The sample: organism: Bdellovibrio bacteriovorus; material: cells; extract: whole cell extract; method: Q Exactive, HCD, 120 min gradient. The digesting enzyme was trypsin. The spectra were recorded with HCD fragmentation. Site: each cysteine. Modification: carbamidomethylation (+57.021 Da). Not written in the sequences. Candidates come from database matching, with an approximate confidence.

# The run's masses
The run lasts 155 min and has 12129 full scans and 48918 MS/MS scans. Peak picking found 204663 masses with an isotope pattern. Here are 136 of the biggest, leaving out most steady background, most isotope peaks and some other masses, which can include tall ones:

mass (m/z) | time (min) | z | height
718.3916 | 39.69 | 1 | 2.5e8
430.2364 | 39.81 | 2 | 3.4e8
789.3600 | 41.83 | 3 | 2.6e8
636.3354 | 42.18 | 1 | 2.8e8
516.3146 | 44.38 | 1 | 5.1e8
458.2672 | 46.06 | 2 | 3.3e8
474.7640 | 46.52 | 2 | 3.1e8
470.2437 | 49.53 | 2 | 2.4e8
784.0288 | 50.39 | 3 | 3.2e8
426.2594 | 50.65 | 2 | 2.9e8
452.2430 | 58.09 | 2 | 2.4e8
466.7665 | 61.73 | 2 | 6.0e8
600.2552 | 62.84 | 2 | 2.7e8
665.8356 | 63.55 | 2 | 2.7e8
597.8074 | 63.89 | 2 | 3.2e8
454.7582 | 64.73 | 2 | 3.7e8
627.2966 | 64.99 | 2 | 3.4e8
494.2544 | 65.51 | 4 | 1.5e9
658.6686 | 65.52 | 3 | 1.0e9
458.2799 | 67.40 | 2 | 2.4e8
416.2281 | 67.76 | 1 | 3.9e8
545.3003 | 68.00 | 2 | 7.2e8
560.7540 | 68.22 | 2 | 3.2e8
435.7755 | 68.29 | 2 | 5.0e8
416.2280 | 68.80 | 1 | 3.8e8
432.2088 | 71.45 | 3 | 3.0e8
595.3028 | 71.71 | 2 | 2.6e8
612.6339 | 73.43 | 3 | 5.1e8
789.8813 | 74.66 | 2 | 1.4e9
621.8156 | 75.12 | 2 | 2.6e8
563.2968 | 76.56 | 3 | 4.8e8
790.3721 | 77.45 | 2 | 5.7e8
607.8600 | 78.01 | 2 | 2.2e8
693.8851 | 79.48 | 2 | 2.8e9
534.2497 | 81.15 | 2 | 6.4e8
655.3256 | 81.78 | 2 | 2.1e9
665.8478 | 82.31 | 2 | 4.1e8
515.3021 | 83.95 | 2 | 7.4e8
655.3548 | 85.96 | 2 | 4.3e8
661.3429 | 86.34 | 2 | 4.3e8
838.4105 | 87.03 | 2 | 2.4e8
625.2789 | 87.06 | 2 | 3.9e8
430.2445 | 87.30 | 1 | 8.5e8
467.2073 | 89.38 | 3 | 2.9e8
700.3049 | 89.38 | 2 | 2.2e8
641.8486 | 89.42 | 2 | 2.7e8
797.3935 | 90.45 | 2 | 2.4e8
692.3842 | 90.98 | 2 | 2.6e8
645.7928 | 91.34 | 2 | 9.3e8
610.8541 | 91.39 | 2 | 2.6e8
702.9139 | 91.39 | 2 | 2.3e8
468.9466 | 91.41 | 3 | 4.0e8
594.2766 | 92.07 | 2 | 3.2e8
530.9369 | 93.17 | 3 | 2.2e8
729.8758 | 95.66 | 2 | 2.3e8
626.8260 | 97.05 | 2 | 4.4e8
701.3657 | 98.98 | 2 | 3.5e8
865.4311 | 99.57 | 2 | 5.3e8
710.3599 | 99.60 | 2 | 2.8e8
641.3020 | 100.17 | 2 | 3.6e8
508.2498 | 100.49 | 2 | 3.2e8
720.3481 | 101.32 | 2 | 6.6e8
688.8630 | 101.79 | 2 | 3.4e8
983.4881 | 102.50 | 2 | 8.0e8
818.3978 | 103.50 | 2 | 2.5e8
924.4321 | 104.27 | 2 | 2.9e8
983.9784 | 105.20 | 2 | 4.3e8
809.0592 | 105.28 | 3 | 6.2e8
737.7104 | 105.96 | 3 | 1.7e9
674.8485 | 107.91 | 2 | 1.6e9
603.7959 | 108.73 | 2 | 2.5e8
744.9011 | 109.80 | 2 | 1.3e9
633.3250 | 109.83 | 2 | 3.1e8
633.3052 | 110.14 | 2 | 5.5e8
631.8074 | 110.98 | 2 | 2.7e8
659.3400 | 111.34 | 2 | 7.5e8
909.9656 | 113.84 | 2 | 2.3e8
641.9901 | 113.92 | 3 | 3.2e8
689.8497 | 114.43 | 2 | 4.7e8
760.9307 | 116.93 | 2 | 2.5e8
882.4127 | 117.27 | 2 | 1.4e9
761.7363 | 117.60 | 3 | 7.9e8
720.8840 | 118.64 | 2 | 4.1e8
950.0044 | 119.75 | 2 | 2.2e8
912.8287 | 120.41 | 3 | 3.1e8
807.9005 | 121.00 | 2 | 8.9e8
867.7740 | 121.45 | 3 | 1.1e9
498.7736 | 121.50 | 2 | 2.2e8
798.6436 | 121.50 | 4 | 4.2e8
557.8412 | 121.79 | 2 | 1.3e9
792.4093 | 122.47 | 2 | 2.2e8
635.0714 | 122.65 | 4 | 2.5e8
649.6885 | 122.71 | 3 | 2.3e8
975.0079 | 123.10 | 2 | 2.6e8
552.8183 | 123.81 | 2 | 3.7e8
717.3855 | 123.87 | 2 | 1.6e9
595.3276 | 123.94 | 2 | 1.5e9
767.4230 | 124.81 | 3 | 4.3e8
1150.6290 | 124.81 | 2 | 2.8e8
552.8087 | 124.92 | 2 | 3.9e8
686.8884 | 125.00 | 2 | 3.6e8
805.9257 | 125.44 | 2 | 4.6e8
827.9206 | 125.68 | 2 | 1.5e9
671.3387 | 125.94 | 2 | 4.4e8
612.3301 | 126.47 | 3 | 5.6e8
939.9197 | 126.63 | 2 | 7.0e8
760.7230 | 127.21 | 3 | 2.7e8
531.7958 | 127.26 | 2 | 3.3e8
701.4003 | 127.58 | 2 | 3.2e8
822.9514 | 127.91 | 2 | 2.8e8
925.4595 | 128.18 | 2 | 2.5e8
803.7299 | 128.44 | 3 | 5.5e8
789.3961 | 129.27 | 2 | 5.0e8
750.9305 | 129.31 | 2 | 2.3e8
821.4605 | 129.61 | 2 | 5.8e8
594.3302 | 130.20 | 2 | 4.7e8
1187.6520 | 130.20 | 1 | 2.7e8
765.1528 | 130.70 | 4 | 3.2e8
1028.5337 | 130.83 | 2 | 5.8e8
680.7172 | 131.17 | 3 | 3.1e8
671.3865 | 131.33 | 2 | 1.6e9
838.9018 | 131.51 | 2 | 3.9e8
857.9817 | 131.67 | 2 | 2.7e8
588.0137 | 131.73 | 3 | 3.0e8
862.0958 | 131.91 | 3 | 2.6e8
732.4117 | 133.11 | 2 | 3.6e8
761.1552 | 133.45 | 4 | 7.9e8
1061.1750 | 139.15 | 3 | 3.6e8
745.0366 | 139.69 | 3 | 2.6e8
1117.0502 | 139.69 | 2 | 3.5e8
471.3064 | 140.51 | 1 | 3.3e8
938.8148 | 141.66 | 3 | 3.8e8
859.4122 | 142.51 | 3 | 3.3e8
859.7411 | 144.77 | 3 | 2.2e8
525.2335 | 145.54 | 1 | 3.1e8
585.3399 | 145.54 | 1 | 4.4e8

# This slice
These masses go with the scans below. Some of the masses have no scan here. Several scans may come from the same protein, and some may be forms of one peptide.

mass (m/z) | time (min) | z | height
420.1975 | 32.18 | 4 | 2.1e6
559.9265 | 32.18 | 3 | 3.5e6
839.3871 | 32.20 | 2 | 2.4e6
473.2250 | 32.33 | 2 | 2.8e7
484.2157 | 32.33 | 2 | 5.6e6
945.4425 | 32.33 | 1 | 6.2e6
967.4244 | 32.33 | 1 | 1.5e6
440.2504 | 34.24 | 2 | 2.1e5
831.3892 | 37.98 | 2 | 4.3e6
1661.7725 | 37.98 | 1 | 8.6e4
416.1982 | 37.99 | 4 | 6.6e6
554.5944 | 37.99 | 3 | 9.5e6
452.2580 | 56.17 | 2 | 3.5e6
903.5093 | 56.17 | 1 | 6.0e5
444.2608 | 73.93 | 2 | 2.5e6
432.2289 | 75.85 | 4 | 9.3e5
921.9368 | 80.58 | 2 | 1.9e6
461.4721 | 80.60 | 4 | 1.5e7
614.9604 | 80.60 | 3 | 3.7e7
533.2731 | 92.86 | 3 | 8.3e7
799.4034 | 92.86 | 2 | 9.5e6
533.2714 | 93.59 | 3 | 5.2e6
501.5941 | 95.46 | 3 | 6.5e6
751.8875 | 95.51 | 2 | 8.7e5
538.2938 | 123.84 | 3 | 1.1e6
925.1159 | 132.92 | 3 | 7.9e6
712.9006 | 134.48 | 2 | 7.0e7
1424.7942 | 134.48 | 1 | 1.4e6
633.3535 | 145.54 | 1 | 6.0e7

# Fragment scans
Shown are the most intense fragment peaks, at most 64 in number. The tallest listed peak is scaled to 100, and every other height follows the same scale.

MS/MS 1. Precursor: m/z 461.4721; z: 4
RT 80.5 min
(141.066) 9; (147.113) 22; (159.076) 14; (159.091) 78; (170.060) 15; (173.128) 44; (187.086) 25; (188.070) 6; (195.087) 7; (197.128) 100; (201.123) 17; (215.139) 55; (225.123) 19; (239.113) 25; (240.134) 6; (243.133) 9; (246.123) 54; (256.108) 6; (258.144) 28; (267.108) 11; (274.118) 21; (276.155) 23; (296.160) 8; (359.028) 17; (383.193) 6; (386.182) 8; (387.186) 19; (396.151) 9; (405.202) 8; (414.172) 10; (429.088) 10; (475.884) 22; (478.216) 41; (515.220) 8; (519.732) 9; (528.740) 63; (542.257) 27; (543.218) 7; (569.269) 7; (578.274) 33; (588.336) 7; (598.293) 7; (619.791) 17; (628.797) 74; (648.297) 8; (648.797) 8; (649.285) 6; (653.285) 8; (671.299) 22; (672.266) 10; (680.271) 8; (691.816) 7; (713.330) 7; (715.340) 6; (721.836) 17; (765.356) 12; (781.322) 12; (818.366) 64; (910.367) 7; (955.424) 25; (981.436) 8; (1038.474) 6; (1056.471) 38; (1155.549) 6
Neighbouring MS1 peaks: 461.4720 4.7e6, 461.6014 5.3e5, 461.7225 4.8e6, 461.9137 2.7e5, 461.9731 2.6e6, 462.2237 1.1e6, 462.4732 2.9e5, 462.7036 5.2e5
Peak assignments: imm W 159.091 | y10²⁺ 628.797 | y6 818.366 | y8²⁺ 528.740 | a2 215.139 | SW-CO internal 246.123 | TV-CO internal 173.128 | y7²⁺ 478.216 | y8 1056.471 | y9²⁺ 578.274 | y2-H2O 258.144 | y4 542.257 | y7 955.424 | TH internal 239.113 | y2 276.155 | y5 671.299 | y1 147.113 | SW internal 274.118 | b2-H2O 225.123 | y3-H2O 387.186 | TV internal 201.123 | y10-H2O²⁺ 619.791 | y11²⁺ 721.836 | AS internal 159.076 | y12²⁺ 765.356 | EH internal 267.108 | AS-H2O internal 141.066 | b2 243.133 | y8-H2O²⁺ 519.732 | EHE internal 396.151 | b3-H2O 296.160 | y5-H2O 653.285 | THF internal 386.182 | b5-H2O 569.269 | y11-NH3²⁺ 713.330 | FEHE internal 543.218 | b4-H2O 383.193 | y9 1155.549 | SW-H2O internal 256.108
Candidate sequences: {"ELASWTVTHFEHEEK": "99%"}
From: Hemerythrin-like domain-containing protein (Bd3532, Q6MHK9)

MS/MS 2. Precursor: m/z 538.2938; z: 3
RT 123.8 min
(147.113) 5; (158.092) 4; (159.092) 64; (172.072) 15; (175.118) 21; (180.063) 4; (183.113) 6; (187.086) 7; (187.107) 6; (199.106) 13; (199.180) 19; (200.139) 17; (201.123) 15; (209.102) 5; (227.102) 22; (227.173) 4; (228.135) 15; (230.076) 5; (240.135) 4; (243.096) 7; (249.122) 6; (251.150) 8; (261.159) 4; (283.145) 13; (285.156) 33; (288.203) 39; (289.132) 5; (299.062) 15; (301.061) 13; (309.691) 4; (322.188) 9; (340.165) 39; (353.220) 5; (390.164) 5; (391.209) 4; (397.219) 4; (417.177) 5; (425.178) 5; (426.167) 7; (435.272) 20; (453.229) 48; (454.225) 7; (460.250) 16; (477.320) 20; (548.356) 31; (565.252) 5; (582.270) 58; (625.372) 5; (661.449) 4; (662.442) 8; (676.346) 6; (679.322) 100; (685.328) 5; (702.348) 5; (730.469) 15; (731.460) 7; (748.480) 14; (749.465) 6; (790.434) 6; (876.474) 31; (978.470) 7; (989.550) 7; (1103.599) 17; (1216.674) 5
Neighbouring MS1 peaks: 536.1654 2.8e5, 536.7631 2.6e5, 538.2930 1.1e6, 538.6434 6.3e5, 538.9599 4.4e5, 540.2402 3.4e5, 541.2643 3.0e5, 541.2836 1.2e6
Peak assignments: y5 679.322 | imm W 159.092 | y4 582.270 | y3 453.229 | y5²⁺ 340.165 | b5 548.356 | PE internal 227.102 | y1 175.118 | b4 477.320 | ILHA internal 435.272 | a2 199.180 | IS internal 201.123 | b7-H2O 730.469 | b7 748.480 | PE-CO internal 199.106 | LHA internal 322.188 | LH internal 251.150 | IS-H2O internal 183.113 | HA internal 209.102 | y2-NH3 289.132 | y4-NH3 565.252 | y1-NH3 158.092 | b6 661.449 | b2 227.173
Candidate sequences: {"IILHAISWPEFMR": "99%"}
From: Uncharacterized protein (Bd3477, Q6MHR3)

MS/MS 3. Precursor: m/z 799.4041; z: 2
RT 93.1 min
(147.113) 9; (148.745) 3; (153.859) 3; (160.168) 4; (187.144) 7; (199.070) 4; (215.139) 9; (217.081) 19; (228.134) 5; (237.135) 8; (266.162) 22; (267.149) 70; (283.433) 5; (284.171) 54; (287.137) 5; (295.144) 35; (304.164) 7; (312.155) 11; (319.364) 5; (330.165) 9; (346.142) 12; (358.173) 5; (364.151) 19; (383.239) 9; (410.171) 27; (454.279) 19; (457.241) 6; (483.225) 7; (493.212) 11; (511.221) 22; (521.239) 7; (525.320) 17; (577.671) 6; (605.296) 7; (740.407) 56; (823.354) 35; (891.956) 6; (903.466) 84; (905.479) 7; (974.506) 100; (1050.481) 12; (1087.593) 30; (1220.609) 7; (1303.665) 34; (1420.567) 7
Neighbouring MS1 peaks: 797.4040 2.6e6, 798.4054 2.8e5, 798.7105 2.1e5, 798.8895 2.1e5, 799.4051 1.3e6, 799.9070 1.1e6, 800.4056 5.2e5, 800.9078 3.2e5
Peak assignments: y9 974.506 | y8 903.466 | a2 267.149 | y7 740.407 | y2 284.171 | b2 295.144 | y12 1303.665 | y10 1087.593 | b3 410.171 | y2-H2O 266.162 | b4 511.221 | y4 454.279 | DT internal 217.081 | FDT internal 364.151 | y5 525.320 | FDT-H2O internal 346.142 | DTL-H2O internal 312.155 | b4-H2O 493.212 | y1 147.113 | y3 383.239 | DTL internal 330.165 | TL internal 215.139 | VH internal 237.135 | TL-CO internal 187.144 | a4 483.225 | SQAA internal 358.173 | SQA internal 287.137 | DT-H2O internal 199.070
Candidate sequences: {"FFDTLAYSQAAVHK": "99%"}
From: Hemerythrin-like domain-containing protein (Bd3532, Q6MHK9)

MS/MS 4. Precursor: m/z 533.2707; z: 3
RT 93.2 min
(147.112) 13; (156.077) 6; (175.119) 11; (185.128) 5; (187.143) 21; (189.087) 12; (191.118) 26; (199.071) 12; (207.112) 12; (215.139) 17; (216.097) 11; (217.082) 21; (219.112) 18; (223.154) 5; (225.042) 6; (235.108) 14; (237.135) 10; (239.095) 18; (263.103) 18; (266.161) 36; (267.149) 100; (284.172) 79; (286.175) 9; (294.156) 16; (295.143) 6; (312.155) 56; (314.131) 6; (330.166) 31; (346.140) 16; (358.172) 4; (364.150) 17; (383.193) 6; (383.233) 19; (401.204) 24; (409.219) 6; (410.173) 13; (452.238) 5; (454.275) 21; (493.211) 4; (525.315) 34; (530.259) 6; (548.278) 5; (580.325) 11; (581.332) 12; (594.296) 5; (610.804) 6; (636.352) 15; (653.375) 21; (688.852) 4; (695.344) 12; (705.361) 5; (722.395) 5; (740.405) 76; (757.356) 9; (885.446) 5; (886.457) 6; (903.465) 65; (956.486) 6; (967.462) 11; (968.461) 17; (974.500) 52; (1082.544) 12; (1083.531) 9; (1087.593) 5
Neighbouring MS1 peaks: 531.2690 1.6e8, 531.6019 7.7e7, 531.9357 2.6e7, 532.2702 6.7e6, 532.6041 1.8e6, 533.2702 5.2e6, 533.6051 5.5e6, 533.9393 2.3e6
The same neutral mass as scan 3, at another charge and at about the same time. The peaks in common include that scan's y2, y3, y4, y5, y7, y8, y9 and y10.
Peak assignments: a2 267.149 | y2 284.172 | y7 740.405 | y8 903.465 | DTL-H2O internal 312.155 | y9 974.500 | y2-H2O 266.161 | y5 525.315 | DTL internal 330.166 | DTLA internal 401.204 | y6 653.375 | y4 454.275 | TL-CO internal 187.143 | DT internal 217.082 | y3 383.233 | FD internal 263.103 | FDT internal 364.150 | TL internal 215.139 | FDT-H2O internal 346.140 | y6-NH3 636.352 | AY internal 235.108 | y1 147.112 | b3 410.173 | AY-CO internal 207.112 | DT-CO internal 189.087 | b6 695.344 | DT-H2O internal 199.071 | SQ internal 216.097 | VH internal 237.135 | TLA internal 286.175 | y8-NH3 886.457 | b2 295.143 | y9-H2O 956.486 | LA internal 185.128 | y7-H2O 722.395 | y10 1087.593 | y8²⁺ 452.238 | y8-H2O 885.446 | b4-H2O 493.211 | SQAA internal 358.172
Candidate sequences: {"FFDTLAYSQAAVHK": "99%"}
From: Hemerythrin-like domain-containing protein (Bd3532, Q6MHK9)

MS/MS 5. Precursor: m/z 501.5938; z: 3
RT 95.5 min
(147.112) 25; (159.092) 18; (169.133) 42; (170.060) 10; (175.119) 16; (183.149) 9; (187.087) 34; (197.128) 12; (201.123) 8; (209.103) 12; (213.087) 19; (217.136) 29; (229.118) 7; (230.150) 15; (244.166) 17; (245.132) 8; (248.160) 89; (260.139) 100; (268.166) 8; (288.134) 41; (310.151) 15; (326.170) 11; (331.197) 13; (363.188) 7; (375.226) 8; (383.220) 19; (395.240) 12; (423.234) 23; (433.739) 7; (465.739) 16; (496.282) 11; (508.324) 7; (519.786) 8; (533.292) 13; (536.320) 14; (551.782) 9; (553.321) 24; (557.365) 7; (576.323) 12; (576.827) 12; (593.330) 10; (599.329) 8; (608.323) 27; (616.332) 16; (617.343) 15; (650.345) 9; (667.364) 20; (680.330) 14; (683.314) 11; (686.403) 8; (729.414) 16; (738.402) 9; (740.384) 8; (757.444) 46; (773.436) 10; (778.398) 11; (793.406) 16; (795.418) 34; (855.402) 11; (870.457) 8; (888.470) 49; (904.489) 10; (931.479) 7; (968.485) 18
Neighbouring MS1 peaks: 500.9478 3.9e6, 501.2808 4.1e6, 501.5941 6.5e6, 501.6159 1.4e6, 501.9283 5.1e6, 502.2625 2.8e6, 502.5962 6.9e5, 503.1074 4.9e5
Peak assignments: a2 260.139 | y2 248.160 | b2 288.134 | y11²⁺ 608.323 | y1 147.112 | LTAH internal 423.234 | imm W 159.092 | y8²⁺ 465.739 | y6-CH4SO 616.332 | y7 793.406 | y7-CH4SO 729.414 | TAH internal 310.151 | y2-H2O 230.150 | y6 680.330 | y5 533.292 | y11-CH4SO²⁺+i 576.827 | y11-CH4SO²⁺ 576.323 | y10²⁺ 551.782 | y10-CH4SO²⁺ 519.786 | y8-CH4SO²⁺ 433.739 | y3 363.188
Candidate sequences: {"TWLTAHIM(+15.99)GIDTK": "99%"}
From: Hemerythrin-like domain-containing protein (Bd3532, Q6MHK9)
Likely also present: LPDLGPIGANGLAHR [z=3] - y1 175.119 | b3 326.170 | y5 553.321 | b6 593.330 | y6 667.364 | y7 738.402 | y8 795.418

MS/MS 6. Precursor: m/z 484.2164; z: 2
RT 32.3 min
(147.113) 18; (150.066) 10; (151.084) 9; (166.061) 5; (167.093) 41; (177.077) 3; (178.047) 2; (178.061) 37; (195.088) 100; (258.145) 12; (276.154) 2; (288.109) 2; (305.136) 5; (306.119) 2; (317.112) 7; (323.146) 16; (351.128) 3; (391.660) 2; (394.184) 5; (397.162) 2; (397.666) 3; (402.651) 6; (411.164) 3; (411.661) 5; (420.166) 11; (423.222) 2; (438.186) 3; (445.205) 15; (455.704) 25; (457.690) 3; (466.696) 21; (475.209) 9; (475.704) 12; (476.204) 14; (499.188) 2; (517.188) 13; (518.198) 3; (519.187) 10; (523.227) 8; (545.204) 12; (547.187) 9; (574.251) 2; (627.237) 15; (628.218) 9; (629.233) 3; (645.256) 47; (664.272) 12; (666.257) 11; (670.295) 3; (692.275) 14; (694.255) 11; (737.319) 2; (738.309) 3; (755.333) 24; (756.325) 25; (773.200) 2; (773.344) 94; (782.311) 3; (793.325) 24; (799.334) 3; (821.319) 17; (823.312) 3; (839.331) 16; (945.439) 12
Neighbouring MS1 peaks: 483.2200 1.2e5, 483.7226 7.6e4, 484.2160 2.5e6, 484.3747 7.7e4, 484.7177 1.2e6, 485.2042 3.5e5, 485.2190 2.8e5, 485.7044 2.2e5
Peak assignments: b2 195.088 | y6 773.344 | a2 167.093 | y6-NH3 756.325 | y7²⁺ 455.704 | a7 793.325 | y6-H2O 755.333 | y1 147.113 | b7 821.319 | b3 323.146 | b6 692.275 | p-NH3²⁺+i 476.204 | b5 545.204 | p-NH3²⁺ 475.704 | y2-H2O 258.145 | p-H2O²⁺ 475.209 | b7-NH3²⁺ 402.651 | b4 394.184 | b3-H2O 305.136 | b7²⁺ 411.164 | b2-H2O 177.077 | QAE(+21.98) internal 351.128 | y2 276.154 | b3-NH3 306.119 | y3 423.222 | y4 574.251
Candidate sequences: {"GHQAEFEK + a sodium ion in place of a proton (+21.982 Da) (site open)": "90%"}
From: Hemerythrin-like domain-containing protein (Bd3532, Q6MHK9)

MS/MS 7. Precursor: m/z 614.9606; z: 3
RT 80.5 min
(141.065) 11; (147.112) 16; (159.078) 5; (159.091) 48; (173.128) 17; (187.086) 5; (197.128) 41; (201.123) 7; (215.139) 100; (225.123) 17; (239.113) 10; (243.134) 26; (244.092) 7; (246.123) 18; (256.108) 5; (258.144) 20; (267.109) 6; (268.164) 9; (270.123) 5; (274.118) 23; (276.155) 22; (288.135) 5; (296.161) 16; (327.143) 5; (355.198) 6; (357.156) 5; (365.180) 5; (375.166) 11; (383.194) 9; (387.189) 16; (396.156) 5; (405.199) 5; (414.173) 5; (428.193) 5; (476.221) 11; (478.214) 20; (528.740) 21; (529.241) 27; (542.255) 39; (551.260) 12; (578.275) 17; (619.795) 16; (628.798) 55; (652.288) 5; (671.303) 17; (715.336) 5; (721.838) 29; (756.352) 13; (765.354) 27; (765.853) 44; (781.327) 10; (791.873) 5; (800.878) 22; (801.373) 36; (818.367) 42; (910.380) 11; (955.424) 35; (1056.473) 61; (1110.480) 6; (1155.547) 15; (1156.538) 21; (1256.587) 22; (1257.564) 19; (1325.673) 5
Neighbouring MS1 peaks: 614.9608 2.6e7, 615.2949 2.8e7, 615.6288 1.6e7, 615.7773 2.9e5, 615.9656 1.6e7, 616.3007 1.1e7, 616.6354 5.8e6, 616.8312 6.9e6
Same neutral mass as scan 1, at another charge and at about the same time. Shared peaks include that scan's y7²⁺, y8, y8²⁺, y9, y9²⁺, y10²⁺, y11²⁺ and y12²⁺.
Peak assignments: a2 215.139 | y8 1056.473 | y10²⁺ 628.798 | imm W 159.091 | y12²⁺+i 765.853 | y6 818.367 | y4 542.255 | y13²⁺+i 801.373 | y7 955.424 | y11²⁺ 721.838 | y8²⁺+i 529.241 | y12²⁺ 765.354 | b2 243.134 | SW internal 274.118 | y10 1256.587 | y13²⁺ 800.878 | y2 276.155 | y8²⁺ 528.740 | y2-H2O 258.144 | y7²⁺ 478.214 | SW-CO internal 246.123 | y5 671.303 | TV-CO internal 173.128 | y9²⁺ 578.275 | b2-H2O 225.123 | y10-H2O²⁺ 619.795 | y1 147.112 | y3-H2O 387.189 | b3-H2O 296.161 | y9 1155.547 | y12-H2O²⁺ 756.352 | AS-H2O internal 141.065 | SWT internal 375.166 | TH internal 239.113 | b4-H2O 383.194 | TV internal 201.123 | EH internal 267.109 | AS internal 159.078 | WT-H2O internal 270.123 | y3 405.199 | SW-H2O internal 256.108 | y13-H2O²⁺ 791.873 | SWT-H2O internal 357.156 | HFE internal 414.173 | WT internal 288.135
Candidate sequences: {"ELASWTVTHFEHEEK": "99%"}
From: Hemerythrin-like domain-containing protein (Bd3532, Q6MHK9)

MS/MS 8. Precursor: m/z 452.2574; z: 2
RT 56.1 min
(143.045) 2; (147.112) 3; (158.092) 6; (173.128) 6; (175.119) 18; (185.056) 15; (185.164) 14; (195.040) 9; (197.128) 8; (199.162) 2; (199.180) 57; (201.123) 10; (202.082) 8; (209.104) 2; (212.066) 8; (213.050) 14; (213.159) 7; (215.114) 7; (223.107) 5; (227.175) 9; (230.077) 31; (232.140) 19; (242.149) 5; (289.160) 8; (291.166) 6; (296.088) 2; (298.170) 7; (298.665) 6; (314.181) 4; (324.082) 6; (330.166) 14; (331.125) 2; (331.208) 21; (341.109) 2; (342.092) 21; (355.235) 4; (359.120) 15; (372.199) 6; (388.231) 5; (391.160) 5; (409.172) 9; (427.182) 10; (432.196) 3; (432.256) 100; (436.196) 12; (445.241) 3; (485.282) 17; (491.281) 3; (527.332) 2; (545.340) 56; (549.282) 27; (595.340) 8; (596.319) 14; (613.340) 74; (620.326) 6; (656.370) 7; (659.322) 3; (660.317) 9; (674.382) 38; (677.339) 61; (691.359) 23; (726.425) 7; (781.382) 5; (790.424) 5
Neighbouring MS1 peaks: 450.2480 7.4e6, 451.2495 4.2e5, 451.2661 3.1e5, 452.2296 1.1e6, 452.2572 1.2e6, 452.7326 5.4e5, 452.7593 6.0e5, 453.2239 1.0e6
Peak assignments: y5-CH4SO 613.340 | y5 677.339 | a2 199.180 | y4 549.282 | y1 175.119 | y4-CH4SO 485.282 | y3 436.196 | y5-NH3 660.317 | b2 227.175 | y2 289.160 | y6-CH4SO 726.425 | y3-CH4SO 372.199 | y1-NH3 158.092 | y6 790.424 | b3 355.235
Candidate sequences: {"LIQIM(+15.99)NR": "99%"}
From: Hemerythrin-like domain-containing protein (Bd3532, Q6MHK9)
Likely also present: DNELTVGR [z=2] - b2 230.077 | y2 232.140 | y3 331.208 | b3 359.120 | y4 432.256 | y5 545.340 | y6 674.382

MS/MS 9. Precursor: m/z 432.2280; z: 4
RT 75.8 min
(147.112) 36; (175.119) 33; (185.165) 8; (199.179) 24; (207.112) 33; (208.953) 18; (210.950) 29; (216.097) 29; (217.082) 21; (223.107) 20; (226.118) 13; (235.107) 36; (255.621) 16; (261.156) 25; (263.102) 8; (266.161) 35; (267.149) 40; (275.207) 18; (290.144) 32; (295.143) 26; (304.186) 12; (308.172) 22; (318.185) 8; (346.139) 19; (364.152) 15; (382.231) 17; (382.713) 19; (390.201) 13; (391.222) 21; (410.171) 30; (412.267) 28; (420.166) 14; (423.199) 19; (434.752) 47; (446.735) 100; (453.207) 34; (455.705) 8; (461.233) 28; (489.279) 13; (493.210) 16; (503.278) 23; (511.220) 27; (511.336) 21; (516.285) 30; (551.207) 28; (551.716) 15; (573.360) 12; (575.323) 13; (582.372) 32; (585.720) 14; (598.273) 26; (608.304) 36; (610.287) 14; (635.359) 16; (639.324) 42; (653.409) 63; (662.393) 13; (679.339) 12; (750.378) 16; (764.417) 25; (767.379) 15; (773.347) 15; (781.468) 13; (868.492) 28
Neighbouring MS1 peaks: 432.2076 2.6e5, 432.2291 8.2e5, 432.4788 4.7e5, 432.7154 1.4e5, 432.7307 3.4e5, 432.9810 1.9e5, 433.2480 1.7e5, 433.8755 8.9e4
Compared with scan 3, the neutral mass is about 128.09 Da heavier. Recurring here: scan 3's b2, b3, b4 and y1. Moved by the same mass: that scan's y2 to 412.267 (y3 here), y3 to 511.336 (y4 here), y4 to 582.372 (y5 here), y5 to 653.409 (y6 here), y7 to 868.492 (y8 here).
Peak assignments: y6 653.409 | y8²⁺ 434.752 | a2 267.149 | y1 147.112 | y5 582.372 | b3 410.171 | y9²⁺ 516.285 | y3 412.267 | y8 868.492 | b4 511.220 | b2 295.143 | AVH internal 308.172 | y4 511.336 | FDT-H2O internal 346.139 | y2 275.207 | b4-H2O 493.210 | FDT internal 364.152 | y7 781.468
Candidate sequences: {"FFDTLAYSQAAVHKK": "99%"}
From: Hemerythrin-like domain-containing protein (Bd3532, Q6MHK9)
Likely also present: IRDLHEQLLFANEK [z=4] - y3 390.201 | y4 461.233 | y5 608.304 | b5 635.359

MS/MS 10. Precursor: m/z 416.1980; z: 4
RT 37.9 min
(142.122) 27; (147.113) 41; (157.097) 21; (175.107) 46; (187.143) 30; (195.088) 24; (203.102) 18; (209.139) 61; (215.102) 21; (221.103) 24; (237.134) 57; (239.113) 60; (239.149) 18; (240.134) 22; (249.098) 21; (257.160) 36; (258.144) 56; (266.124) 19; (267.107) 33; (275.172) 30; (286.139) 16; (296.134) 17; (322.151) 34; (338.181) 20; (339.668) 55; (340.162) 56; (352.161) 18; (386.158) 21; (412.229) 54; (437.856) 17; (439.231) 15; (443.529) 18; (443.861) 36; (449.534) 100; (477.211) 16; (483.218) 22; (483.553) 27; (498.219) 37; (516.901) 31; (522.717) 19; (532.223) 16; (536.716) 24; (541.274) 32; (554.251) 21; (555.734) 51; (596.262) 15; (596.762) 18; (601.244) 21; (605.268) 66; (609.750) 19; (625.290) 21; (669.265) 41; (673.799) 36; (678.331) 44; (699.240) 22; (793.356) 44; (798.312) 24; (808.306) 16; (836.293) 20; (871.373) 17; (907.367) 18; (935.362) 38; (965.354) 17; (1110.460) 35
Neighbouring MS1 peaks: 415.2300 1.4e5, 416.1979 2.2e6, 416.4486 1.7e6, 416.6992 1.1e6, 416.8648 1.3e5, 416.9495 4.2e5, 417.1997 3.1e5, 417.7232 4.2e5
Peak assignments: y11³⁺ 449.534 | y10²⁺ 605.268 | HV-CO internal 209.139 | TH internal 239.113 | HV internal 237.134 | y2-NH3 258.144 | TTH internal 340.162 | y5²⁺ 339.668 | y3 412.229 | y9²⁺ 555.734 | TT-CO internal 175.107 | y6 793.356 | y5 678.331 | y1 147.113 | y8²⁺ 498.219 | y11²⁺ 673.799 | y2-H2O 257.160 | y9 1110.460 | TTH-H2O internal 322.151 | HE internal 267.107 | y4 541.274 | y13³⁺ 516.901 | y2 275.172 | a2 187.143 | y12³⁺+i 483.553 | TH-H2O internal 221.103 | y12³⁺ 483.218 | VD internal 215.102 | HE-H2O internal 249.098 | THV internal 338.181 | HQ internal 266.124 | y7-NH3 907.367 | TT internal 203.102 | HVD internal 352.161 | y10-H2O²⁺+i 596.762 | VDA internal 286.139 | HEHQ internal 532.223 | y10-H2O²⁺ 596.262 | TTHV internal 439.231
Candidate sequences: {"LTTHVDAMDHEHQK": "99%"}
From: Hemerythrin-like domain-containing protein (Bd3532, Q6MHK9)

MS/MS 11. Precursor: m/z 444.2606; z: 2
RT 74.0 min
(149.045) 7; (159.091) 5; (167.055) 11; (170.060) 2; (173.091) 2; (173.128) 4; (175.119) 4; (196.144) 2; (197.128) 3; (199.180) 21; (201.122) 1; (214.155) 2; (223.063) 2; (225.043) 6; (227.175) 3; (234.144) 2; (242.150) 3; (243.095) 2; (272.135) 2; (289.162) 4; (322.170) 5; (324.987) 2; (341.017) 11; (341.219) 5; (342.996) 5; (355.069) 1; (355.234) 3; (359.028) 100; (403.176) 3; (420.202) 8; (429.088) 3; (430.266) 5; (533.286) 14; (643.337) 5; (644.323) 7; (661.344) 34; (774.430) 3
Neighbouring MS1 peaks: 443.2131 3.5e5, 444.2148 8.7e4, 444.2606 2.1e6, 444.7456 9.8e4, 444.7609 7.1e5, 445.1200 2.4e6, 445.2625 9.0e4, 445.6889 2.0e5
Relative to scan 8, the neutral mass is about 15.99 Da lighter. Shared peaks include that scan's b2, b3, y1 and y2. Shifted by that mass: that scan's y3 to 420.202, y4 to 533.286, y5 to 661.344, y6 to 774.430.
Peak assignments: y5 661.344 | a2 199.180 | y4 533.286 | y3 420.202 | y5-NH3 644.323 | y1 175.119 | y2 289.162 | y6 774.430 | b2 227.175 | y3-NH3 403.176 | b3 355.234 | y2-NH3 272.135
Candidate sequences: {"LIQIMNR": "99%"}
From: Hemerythrin-like domain-containing protein (Bd3532, Q6MHK9)

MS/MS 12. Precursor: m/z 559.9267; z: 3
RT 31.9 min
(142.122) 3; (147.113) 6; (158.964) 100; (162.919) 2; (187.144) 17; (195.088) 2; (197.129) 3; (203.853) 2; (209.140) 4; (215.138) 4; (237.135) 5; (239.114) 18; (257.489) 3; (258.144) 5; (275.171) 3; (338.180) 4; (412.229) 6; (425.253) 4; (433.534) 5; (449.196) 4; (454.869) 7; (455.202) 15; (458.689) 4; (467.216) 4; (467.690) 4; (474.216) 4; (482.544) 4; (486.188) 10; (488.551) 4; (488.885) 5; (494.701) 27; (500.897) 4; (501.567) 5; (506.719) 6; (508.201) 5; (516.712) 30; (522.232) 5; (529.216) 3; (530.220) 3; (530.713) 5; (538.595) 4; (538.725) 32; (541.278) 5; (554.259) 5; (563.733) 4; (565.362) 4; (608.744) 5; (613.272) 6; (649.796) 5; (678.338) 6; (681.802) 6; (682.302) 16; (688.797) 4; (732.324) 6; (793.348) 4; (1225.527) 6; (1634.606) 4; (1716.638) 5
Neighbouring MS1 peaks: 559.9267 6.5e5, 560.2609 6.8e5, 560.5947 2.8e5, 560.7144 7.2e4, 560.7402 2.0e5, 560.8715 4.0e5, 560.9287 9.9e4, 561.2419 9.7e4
Against scan 10, the neutral mass is about 16.00 Da heavier. Shared peaks include scan 10's y1, y2, y3, y4, y5 and y6. Moved by the same mass, divided by the ion's charge: that scan's y9²⁺ to 563.733, y10²⁺ to 613.272, y11²⁺ to 681.802, y11³⁺ to 454.869, y12³⁺ to 488.551.
Peak assignments: a2 187.144 | y11³⁺ 454.869 | y3 412.229 | y11²⁺ 681.802 | y10 1225.527 | y10²⁺ 613.272 | y12²⁺ 732.324 | y1 147.113 | y5 678.338 | y13³⁺ 522.232 | y11-CH4SO²⁺ 649.796 | y2-NH3 258.144 | p-NH3³⁺ 554.259 | y12³⁺+i 488.885 | y4 541.278 | y6 793.348 | y9²⁺ 563.733 | b2 215.138 | y12³⁺ 488.551 | p-CH4SO³⁺ 538.595 | y2 275.171 | b2-H2O 197.129
Candidate sequences: {"LTTHVDAM(+15.99)DHEHQK": "99%"}
From: Hemerythrin-like domain-containing protein (Bd3532, Q6MHK9)

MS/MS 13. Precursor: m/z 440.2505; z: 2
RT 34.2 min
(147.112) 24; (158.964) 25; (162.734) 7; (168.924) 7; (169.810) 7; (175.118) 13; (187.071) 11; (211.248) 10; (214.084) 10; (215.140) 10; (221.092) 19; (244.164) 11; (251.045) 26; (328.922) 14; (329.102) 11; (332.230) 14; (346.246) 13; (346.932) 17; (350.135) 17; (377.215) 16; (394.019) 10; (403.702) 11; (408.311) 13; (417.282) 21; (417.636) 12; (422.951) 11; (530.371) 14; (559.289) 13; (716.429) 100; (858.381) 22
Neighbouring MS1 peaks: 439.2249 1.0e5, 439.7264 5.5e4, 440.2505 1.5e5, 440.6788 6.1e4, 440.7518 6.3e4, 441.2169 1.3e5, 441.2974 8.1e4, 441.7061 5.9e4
Peak assignments: y7 716.429 | y1 147.112 | y4 417.282 | b2 221.092 | b3 350.135 | y5 530.371 | y3 346.246 | GE internal 187.071
Candidate sequences: {"YGEIAAKK": "99%"}
From: Hemerythrin-like domain-containing protein (Bd3532, Q6MHK9)

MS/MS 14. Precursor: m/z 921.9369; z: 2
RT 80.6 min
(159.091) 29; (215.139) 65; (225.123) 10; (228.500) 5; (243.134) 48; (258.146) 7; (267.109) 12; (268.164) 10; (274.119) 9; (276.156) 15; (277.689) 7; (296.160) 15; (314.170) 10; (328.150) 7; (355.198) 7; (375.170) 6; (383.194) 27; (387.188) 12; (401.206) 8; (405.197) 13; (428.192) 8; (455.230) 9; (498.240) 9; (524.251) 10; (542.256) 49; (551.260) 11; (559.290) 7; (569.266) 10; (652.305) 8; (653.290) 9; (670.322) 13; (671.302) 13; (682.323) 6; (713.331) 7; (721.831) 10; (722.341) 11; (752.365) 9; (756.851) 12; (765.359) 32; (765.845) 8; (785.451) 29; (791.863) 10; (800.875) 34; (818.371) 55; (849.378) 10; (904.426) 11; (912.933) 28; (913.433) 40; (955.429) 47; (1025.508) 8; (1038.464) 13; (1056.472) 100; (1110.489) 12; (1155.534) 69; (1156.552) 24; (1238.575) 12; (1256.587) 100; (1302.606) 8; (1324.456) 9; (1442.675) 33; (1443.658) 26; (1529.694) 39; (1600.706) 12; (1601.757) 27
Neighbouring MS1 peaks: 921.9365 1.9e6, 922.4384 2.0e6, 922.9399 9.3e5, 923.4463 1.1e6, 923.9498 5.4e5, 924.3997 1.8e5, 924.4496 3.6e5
The same neutral mass as scan 1, in a different charge state and at about the same time. Shared peaks include that scan's y4, y5, y6, y7, y8, y9, y11²⁺ and y12²⁺.
Peak assignments: y10 1256.587 | y8 1056.472 | y9 1155.534 | a2 215.139 | y6 818.371 | y4 542.256 | b2 243.134 | y7 955.429 | p-NH3²⁺ 913.433 | y12 1529.694 | y13²⁺ 800.875 | y11 1442.675 | y12²⁺ 765.359 | imm W 159.091 | p-H2O²⁺ 912.933 | b4-H2O 383.194 | b3-H2O 296.160 | y2 276.156 | y8-H2O 1038.464 | y3 405.197 | y5 671.302 | b6-H2O 670.322 | y3-H2O 387.188 | y12-NH3²⁺ 756.851 | y10-H2O 1238.575 | EH internal 267.109 | b3 314.170 | y4-H2O 524.251 | b5-H2O 569.266 | y13-H2O²⁺ 791.863 | b2-H2O 225.123 | y11²⁺ 721.831 | SW internal 274.119 | y5-H2O 653.290 | b4 401.206 | b9 1025.508 | y2-H2O 258.146 | y11-NH3²⁺ 713.331
Candidate sequences: {"ELASWTVTHFEHEEK": "99%"}
From: Hemerythrin-like domain-containing protein (Bd3532, Q6MHK9)

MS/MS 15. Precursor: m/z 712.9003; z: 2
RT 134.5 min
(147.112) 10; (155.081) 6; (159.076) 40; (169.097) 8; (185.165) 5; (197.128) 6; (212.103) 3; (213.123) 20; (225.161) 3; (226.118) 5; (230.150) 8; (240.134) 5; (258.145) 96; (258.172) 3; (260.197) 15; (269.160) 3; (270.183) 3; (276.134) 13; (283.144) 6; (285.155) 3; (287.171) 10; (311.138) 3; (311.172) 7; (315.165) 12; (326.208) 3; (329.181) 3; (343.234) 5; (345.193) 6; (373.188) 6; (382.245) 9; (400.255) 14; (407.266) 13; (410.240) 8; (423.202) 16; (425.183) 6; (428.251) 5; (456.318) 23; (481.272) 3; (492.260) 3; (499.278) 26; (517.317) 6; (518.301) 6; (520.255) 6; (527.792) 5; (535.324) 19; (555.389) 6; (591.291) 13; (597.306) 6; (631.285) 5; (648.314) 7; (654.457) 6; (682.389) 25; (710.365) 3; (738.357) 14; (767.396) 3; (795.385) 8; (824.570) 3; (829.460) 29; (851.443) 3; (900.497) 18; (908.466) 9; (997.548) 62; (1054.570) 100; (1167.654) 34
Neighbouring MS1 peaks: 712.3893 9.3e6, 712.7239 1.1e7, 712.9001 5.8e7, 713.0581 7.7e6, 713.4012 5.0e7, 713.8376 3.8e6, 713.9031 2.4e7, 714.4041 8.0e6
Peak assignments: y9 1054.570 | b3 258.145 | y8 997.548 | b2 159.076 | y10 1167.654 | y6 829.460 | y8²⁺ 499.278 | y5 682.389 | y4 535.324 | y7 900.497 | FFQ internal 423.202 | y2 260.197 | PAFFQF internal 738.357 | a5 400.255 | PAFFQ internal 591.291 | FQ internal 276.134 | y3 407.266 | y1 147.112 | PA internal 169.097 | a3 230.150 | b5-H2O 410.240 | y4-NH3 518.301 | GPAF internal 373.188 | GP internal 155.081 | b5 428.251 | y9²⁺ 527.792 | b3-H2O 240.134 | GPA internal 226.118 | GVL internal 270.183
Candidate sequences: {"TGVLGPAFFQFLK": "99%"}
From: Hemerythrin-like domain-containing protein (Bd3532, Q6MHK9)

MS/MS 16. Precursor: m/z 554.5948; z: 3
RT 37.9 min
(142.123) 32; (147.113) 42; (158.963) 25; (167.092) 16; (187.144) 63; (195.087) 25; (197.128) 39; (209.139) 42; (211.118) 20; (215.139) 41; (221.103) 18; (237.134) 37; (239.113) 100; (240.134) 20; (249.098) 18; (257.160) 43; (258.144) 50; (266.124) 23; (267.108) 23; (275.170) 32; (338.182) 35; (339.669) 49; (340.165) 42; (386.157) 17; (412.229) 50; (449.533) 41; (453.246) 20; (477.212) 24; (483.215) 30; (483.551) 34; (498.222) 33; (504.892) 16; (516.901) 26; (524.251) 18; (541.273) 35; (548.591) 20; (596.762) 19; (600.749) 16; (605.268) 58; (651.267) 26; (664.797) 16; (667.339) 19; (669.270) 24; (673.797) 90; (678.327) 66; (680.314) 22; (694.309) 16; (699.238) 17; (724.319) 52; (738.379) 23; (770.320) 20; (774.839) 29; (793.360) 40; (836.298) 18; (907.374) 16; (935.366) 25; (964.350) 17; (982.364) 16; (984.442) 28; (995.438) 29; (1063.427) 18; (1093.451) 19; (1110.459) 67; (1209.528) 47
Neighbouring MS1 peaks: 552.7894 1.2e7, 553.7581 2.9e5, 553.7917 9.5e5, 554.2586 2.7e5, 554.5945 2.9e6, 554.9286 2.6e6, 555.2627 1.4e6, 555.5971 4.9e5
The same neutral mass as scan 10, at another charge and at about the same time. Recurring here: scan 10's y6, y8²⁺, y9, y10²⁺, y11²⁺, y11³⁺, y12³⁺ and y13³⁺.
Peak assignments: TH internal 239.113 | y11²⁺ 673.797 | y9 1110.459 | y5 678.327 | a2 187.144 | y10²⁺ 605.268 | y12²⁺ 724.319 | y2-NH3 258.144 | y3 412.229 | y5²⁺ 339.669 | y10 1209.528 | y2-H2O 257.160 | HV-CO internal 209.139 | y1 147.113 | y11³⁺ 449.533 | b2 215.139 | y6 793.360 | b2-H2O 197.128 | HV internal 237.134 | THV internal 338.182 | y4 541.273 | y12³⁺+i 483.551 | y8²⁺ 498.222 | y2 275.170 | y12³⁺ 483.215 | y8 995.438 | y13²⁺ 774.839 | b9 984.442 | y13³⁺ 516.901 | b7 738.379 | HQ internal 266.124 | HE internal 267.108 | TH-CO internal 211.118 | p-H2O³⁺ 548.591 | b4 453.246 | y10-NH3²⁺ 596.762 | b6 667.339 | TH-H2O internal 221.103 | HE-H2O internal 249.098 | y4-NH3 524.251 | b12²⁺ 694.309 | y7-NH3 907.374 | y11-H2O²⁺ 664.797
Candidate sequences: {"LTTHVDAMDHEHQK": "99%"}
From: Hemerythrin-like domain-containing protein (Bd3532, Q6MHK9)

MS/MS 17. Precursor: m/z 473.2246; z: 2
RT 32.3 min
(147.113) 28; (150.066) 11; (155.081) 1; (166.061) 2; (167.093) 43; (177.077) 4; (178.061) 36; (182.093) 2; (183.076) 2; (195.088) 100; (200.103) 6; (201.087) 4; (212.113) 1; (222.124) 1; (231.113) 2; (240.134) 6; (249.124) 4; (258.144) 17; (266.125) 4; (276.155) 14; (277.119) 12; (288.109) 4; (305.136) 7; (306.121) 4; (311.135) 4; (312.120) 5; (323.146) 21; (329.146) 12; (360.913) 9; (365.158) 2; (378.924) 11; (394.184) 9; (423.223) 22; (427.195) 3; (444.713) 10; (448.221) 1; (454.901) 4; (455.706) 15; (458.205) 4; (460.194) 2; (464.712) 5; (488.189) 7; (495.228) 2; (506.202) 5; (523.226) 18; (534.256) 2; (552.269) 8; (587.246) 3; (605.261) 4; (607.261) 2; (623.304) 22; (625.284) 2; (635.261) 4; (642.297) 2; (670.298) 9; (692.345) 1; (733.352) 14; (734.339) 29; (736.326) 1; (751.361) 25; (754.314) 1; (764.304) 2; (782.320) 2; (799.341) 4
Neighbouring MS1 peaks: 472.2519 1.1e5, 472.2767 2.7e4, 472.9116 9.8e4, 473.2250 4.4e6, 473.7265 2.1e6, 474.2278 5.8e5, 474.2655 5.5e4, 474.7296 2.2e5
Compared with scan 6, this peptide measures about 21.98 Da lighter. The peaks in common include that scan's b2, b3, b4, y1, y2 and y3. Shifted by that mass: scan 6's b5 to 523.226, b6 to 670.298, b7 to 799.341, y4 to 552.269, y6 to 751.361.
Peak assignments: b2 195.088 | a2 167.093 | y6-NH3 734.339 | y1 147.113 | y6 751.361 | y3 423.223 | y5 623.304 | b3 323.146 | b5 523.226 | y2-H2O 258.144 | y2 276.155 | y6-H2O 733.352 | EF internal 277.119 | QAE internal 329.146 | y7²⁺ 444.713 | b4 394.184 | b6 670.298 | y4 552.269 | b3-H2O 305.136 | QA internal 200.103 | p-NH3²⁺ 464.712 | b5-NH3 506.202 | b2-H2O 177.077 | b7 799.341 | AE internal 201.087 | b3-NH3 306.121 | QAE-H2O internal 311.135 | HQ internal 266.125 | EF-CO internal 249.124 | y4-H2O 534.256 | a6 642.297 | a5 495.228 | AE-H2O internal 183.076
Candidate sequences: {"GHQAEFEK": "99%"}
From: Hemerythrin-like domain-containing protein (Bd3532, Q6MHK9)

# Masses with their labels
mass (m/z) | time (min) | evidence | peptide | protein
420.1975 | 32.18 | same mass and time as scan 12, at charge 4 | LTTHVDAM(+15.99)DHEHQK | Hemerythrin-like domain-containing protein (Q6MHK9)
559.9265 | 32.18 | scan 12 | LTTHVDAM(+15.99)DHEHQK | Hemerythrin-like domain-containing protein (Q6MHK9)
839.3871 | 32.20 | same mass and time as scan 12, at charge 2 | LTTHVDAM(+15.99)DHEHQK | Hemerythrin-like domain-containing protein (Q6MHK9)
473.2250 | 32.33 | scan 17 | GHQAEFEK | Hemerythrin-like domain-containing protein (Q6MHK9)
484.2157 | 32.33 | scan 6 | GHQAEFEK + a sodium ion in place of a proton (+21.982 Da) (site open) | Hemerythrin-like domain-containing protein (Q6MHK9)
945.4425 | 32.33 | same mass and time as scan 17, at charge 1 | GHQAEFEK | Hemerythrin-like domain-containing protein (Q6MHK9)
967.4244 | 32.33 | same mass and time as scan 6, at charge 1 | GHQAEFEK plus a sodium ion in place of a proton (+21.982 Da), site not determined | Hemerythrin-like domain-containing protein (Q6MHK9)
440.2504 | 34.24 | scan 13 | YGEIAAKK | Hemerythrin-like domain-containing protein (Q6MHK9)
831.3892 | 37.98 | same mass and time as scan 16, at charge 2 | LTTHVDAMDHEHQK | Hemerythrin-like domain-containing protein (Q6MHK9)
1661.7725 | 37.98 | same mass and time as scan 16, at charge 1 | LTTHVDAMDHEHQK | Hemerythrin-like domain-containing protein (Q6MHK9)
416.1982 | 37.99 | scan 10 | LTTHVDAMDHEHQK | Hemerythrin-like domain-containing protein (Q6MHK9)
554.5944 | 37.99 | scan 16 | LTTHVDAMDHEHQK | Hemerythrin-like domain-containing protein (Q6MHK9)
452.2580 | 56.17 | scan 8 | LIQIM(+15.99)NR | Hemerythrin-like domain-containing protein (Q6MHK9)
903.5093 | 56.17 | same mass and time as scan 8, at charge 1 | LIQIM(+15.99)NR | Hemerythrin-like domain-containing protein (Q6MHK9)
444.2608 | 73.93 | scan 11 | LIQIMNR | Hemerythrin-like domain-containing protein (Q6MHK9)
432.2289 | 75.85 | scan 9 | FFDTLAYSQAAVHKK | Hemerythrin-like domain-containing protein (Q6MHK9)
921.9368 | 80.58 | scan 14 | ELASWTVTHFEHEEK | Hemerythrin-like domain-containing protein (Q6MHK9)
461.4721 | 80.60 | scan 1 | ELASWTVTHFEHEEK | Hemerythrin-like domain-containing protein (Q6MHK9)
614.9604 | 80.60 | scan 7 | ELASWTVTHFEHEEK | Hemerythrin-like domain-containing protein (Q6MHK9)
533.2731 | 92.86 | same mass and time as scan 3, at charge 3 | FFDTLAYSQAAVHK | Hemerythrin-like domain-containing protein (Q6MHK9)
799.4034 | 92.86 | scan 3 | FFDTLAYSQAAVHK | Hemerythrin-like domain-containing protein (Q6MHK9)
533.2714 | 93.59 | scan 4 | FFDTLAYSQAAVHK | Hemerythrin-like domain-containing protein (Q6MHK9)
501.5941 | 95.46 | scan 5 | TWLTAHIM(+15.99)GIDTK | Hemerythrin-like domain-containing protein (Q6MHK9)
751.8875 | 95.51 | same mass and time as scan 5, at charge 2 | TWLTAHIM(+15.99)GIDTK | Hemerythrin-like domain-containing protein (Q6MHK9)
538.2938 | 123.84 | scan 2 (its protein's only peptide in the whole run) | IILHAISWPEFMR | Uncharacterized protein (Q6MHR3) (rests on one peptide)
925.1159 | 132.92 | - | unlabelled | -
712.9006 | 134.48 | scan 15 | TGVLGPAFFQFLK | Hemerythrin-like domain-containing protein (Q6MHK9)
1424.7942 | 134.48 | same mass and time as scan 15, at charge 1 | TGVLGPAFFQFLK | Hemerythrin-like domain-containing protein (Q6MHK9)
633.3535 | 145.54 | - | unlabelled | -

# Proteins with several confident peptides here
- Scans 1, 3, 4, 5, 6, 7, 8, 9, 10, 11, 12, 13, 14, 15, 16 and 17: 9 peptides of Hemerythrin-like domain-containing protein (Bd3532, Q6MHK9). These scans cover residues 13-33, 53-82 and 93-134 of its 136 residues.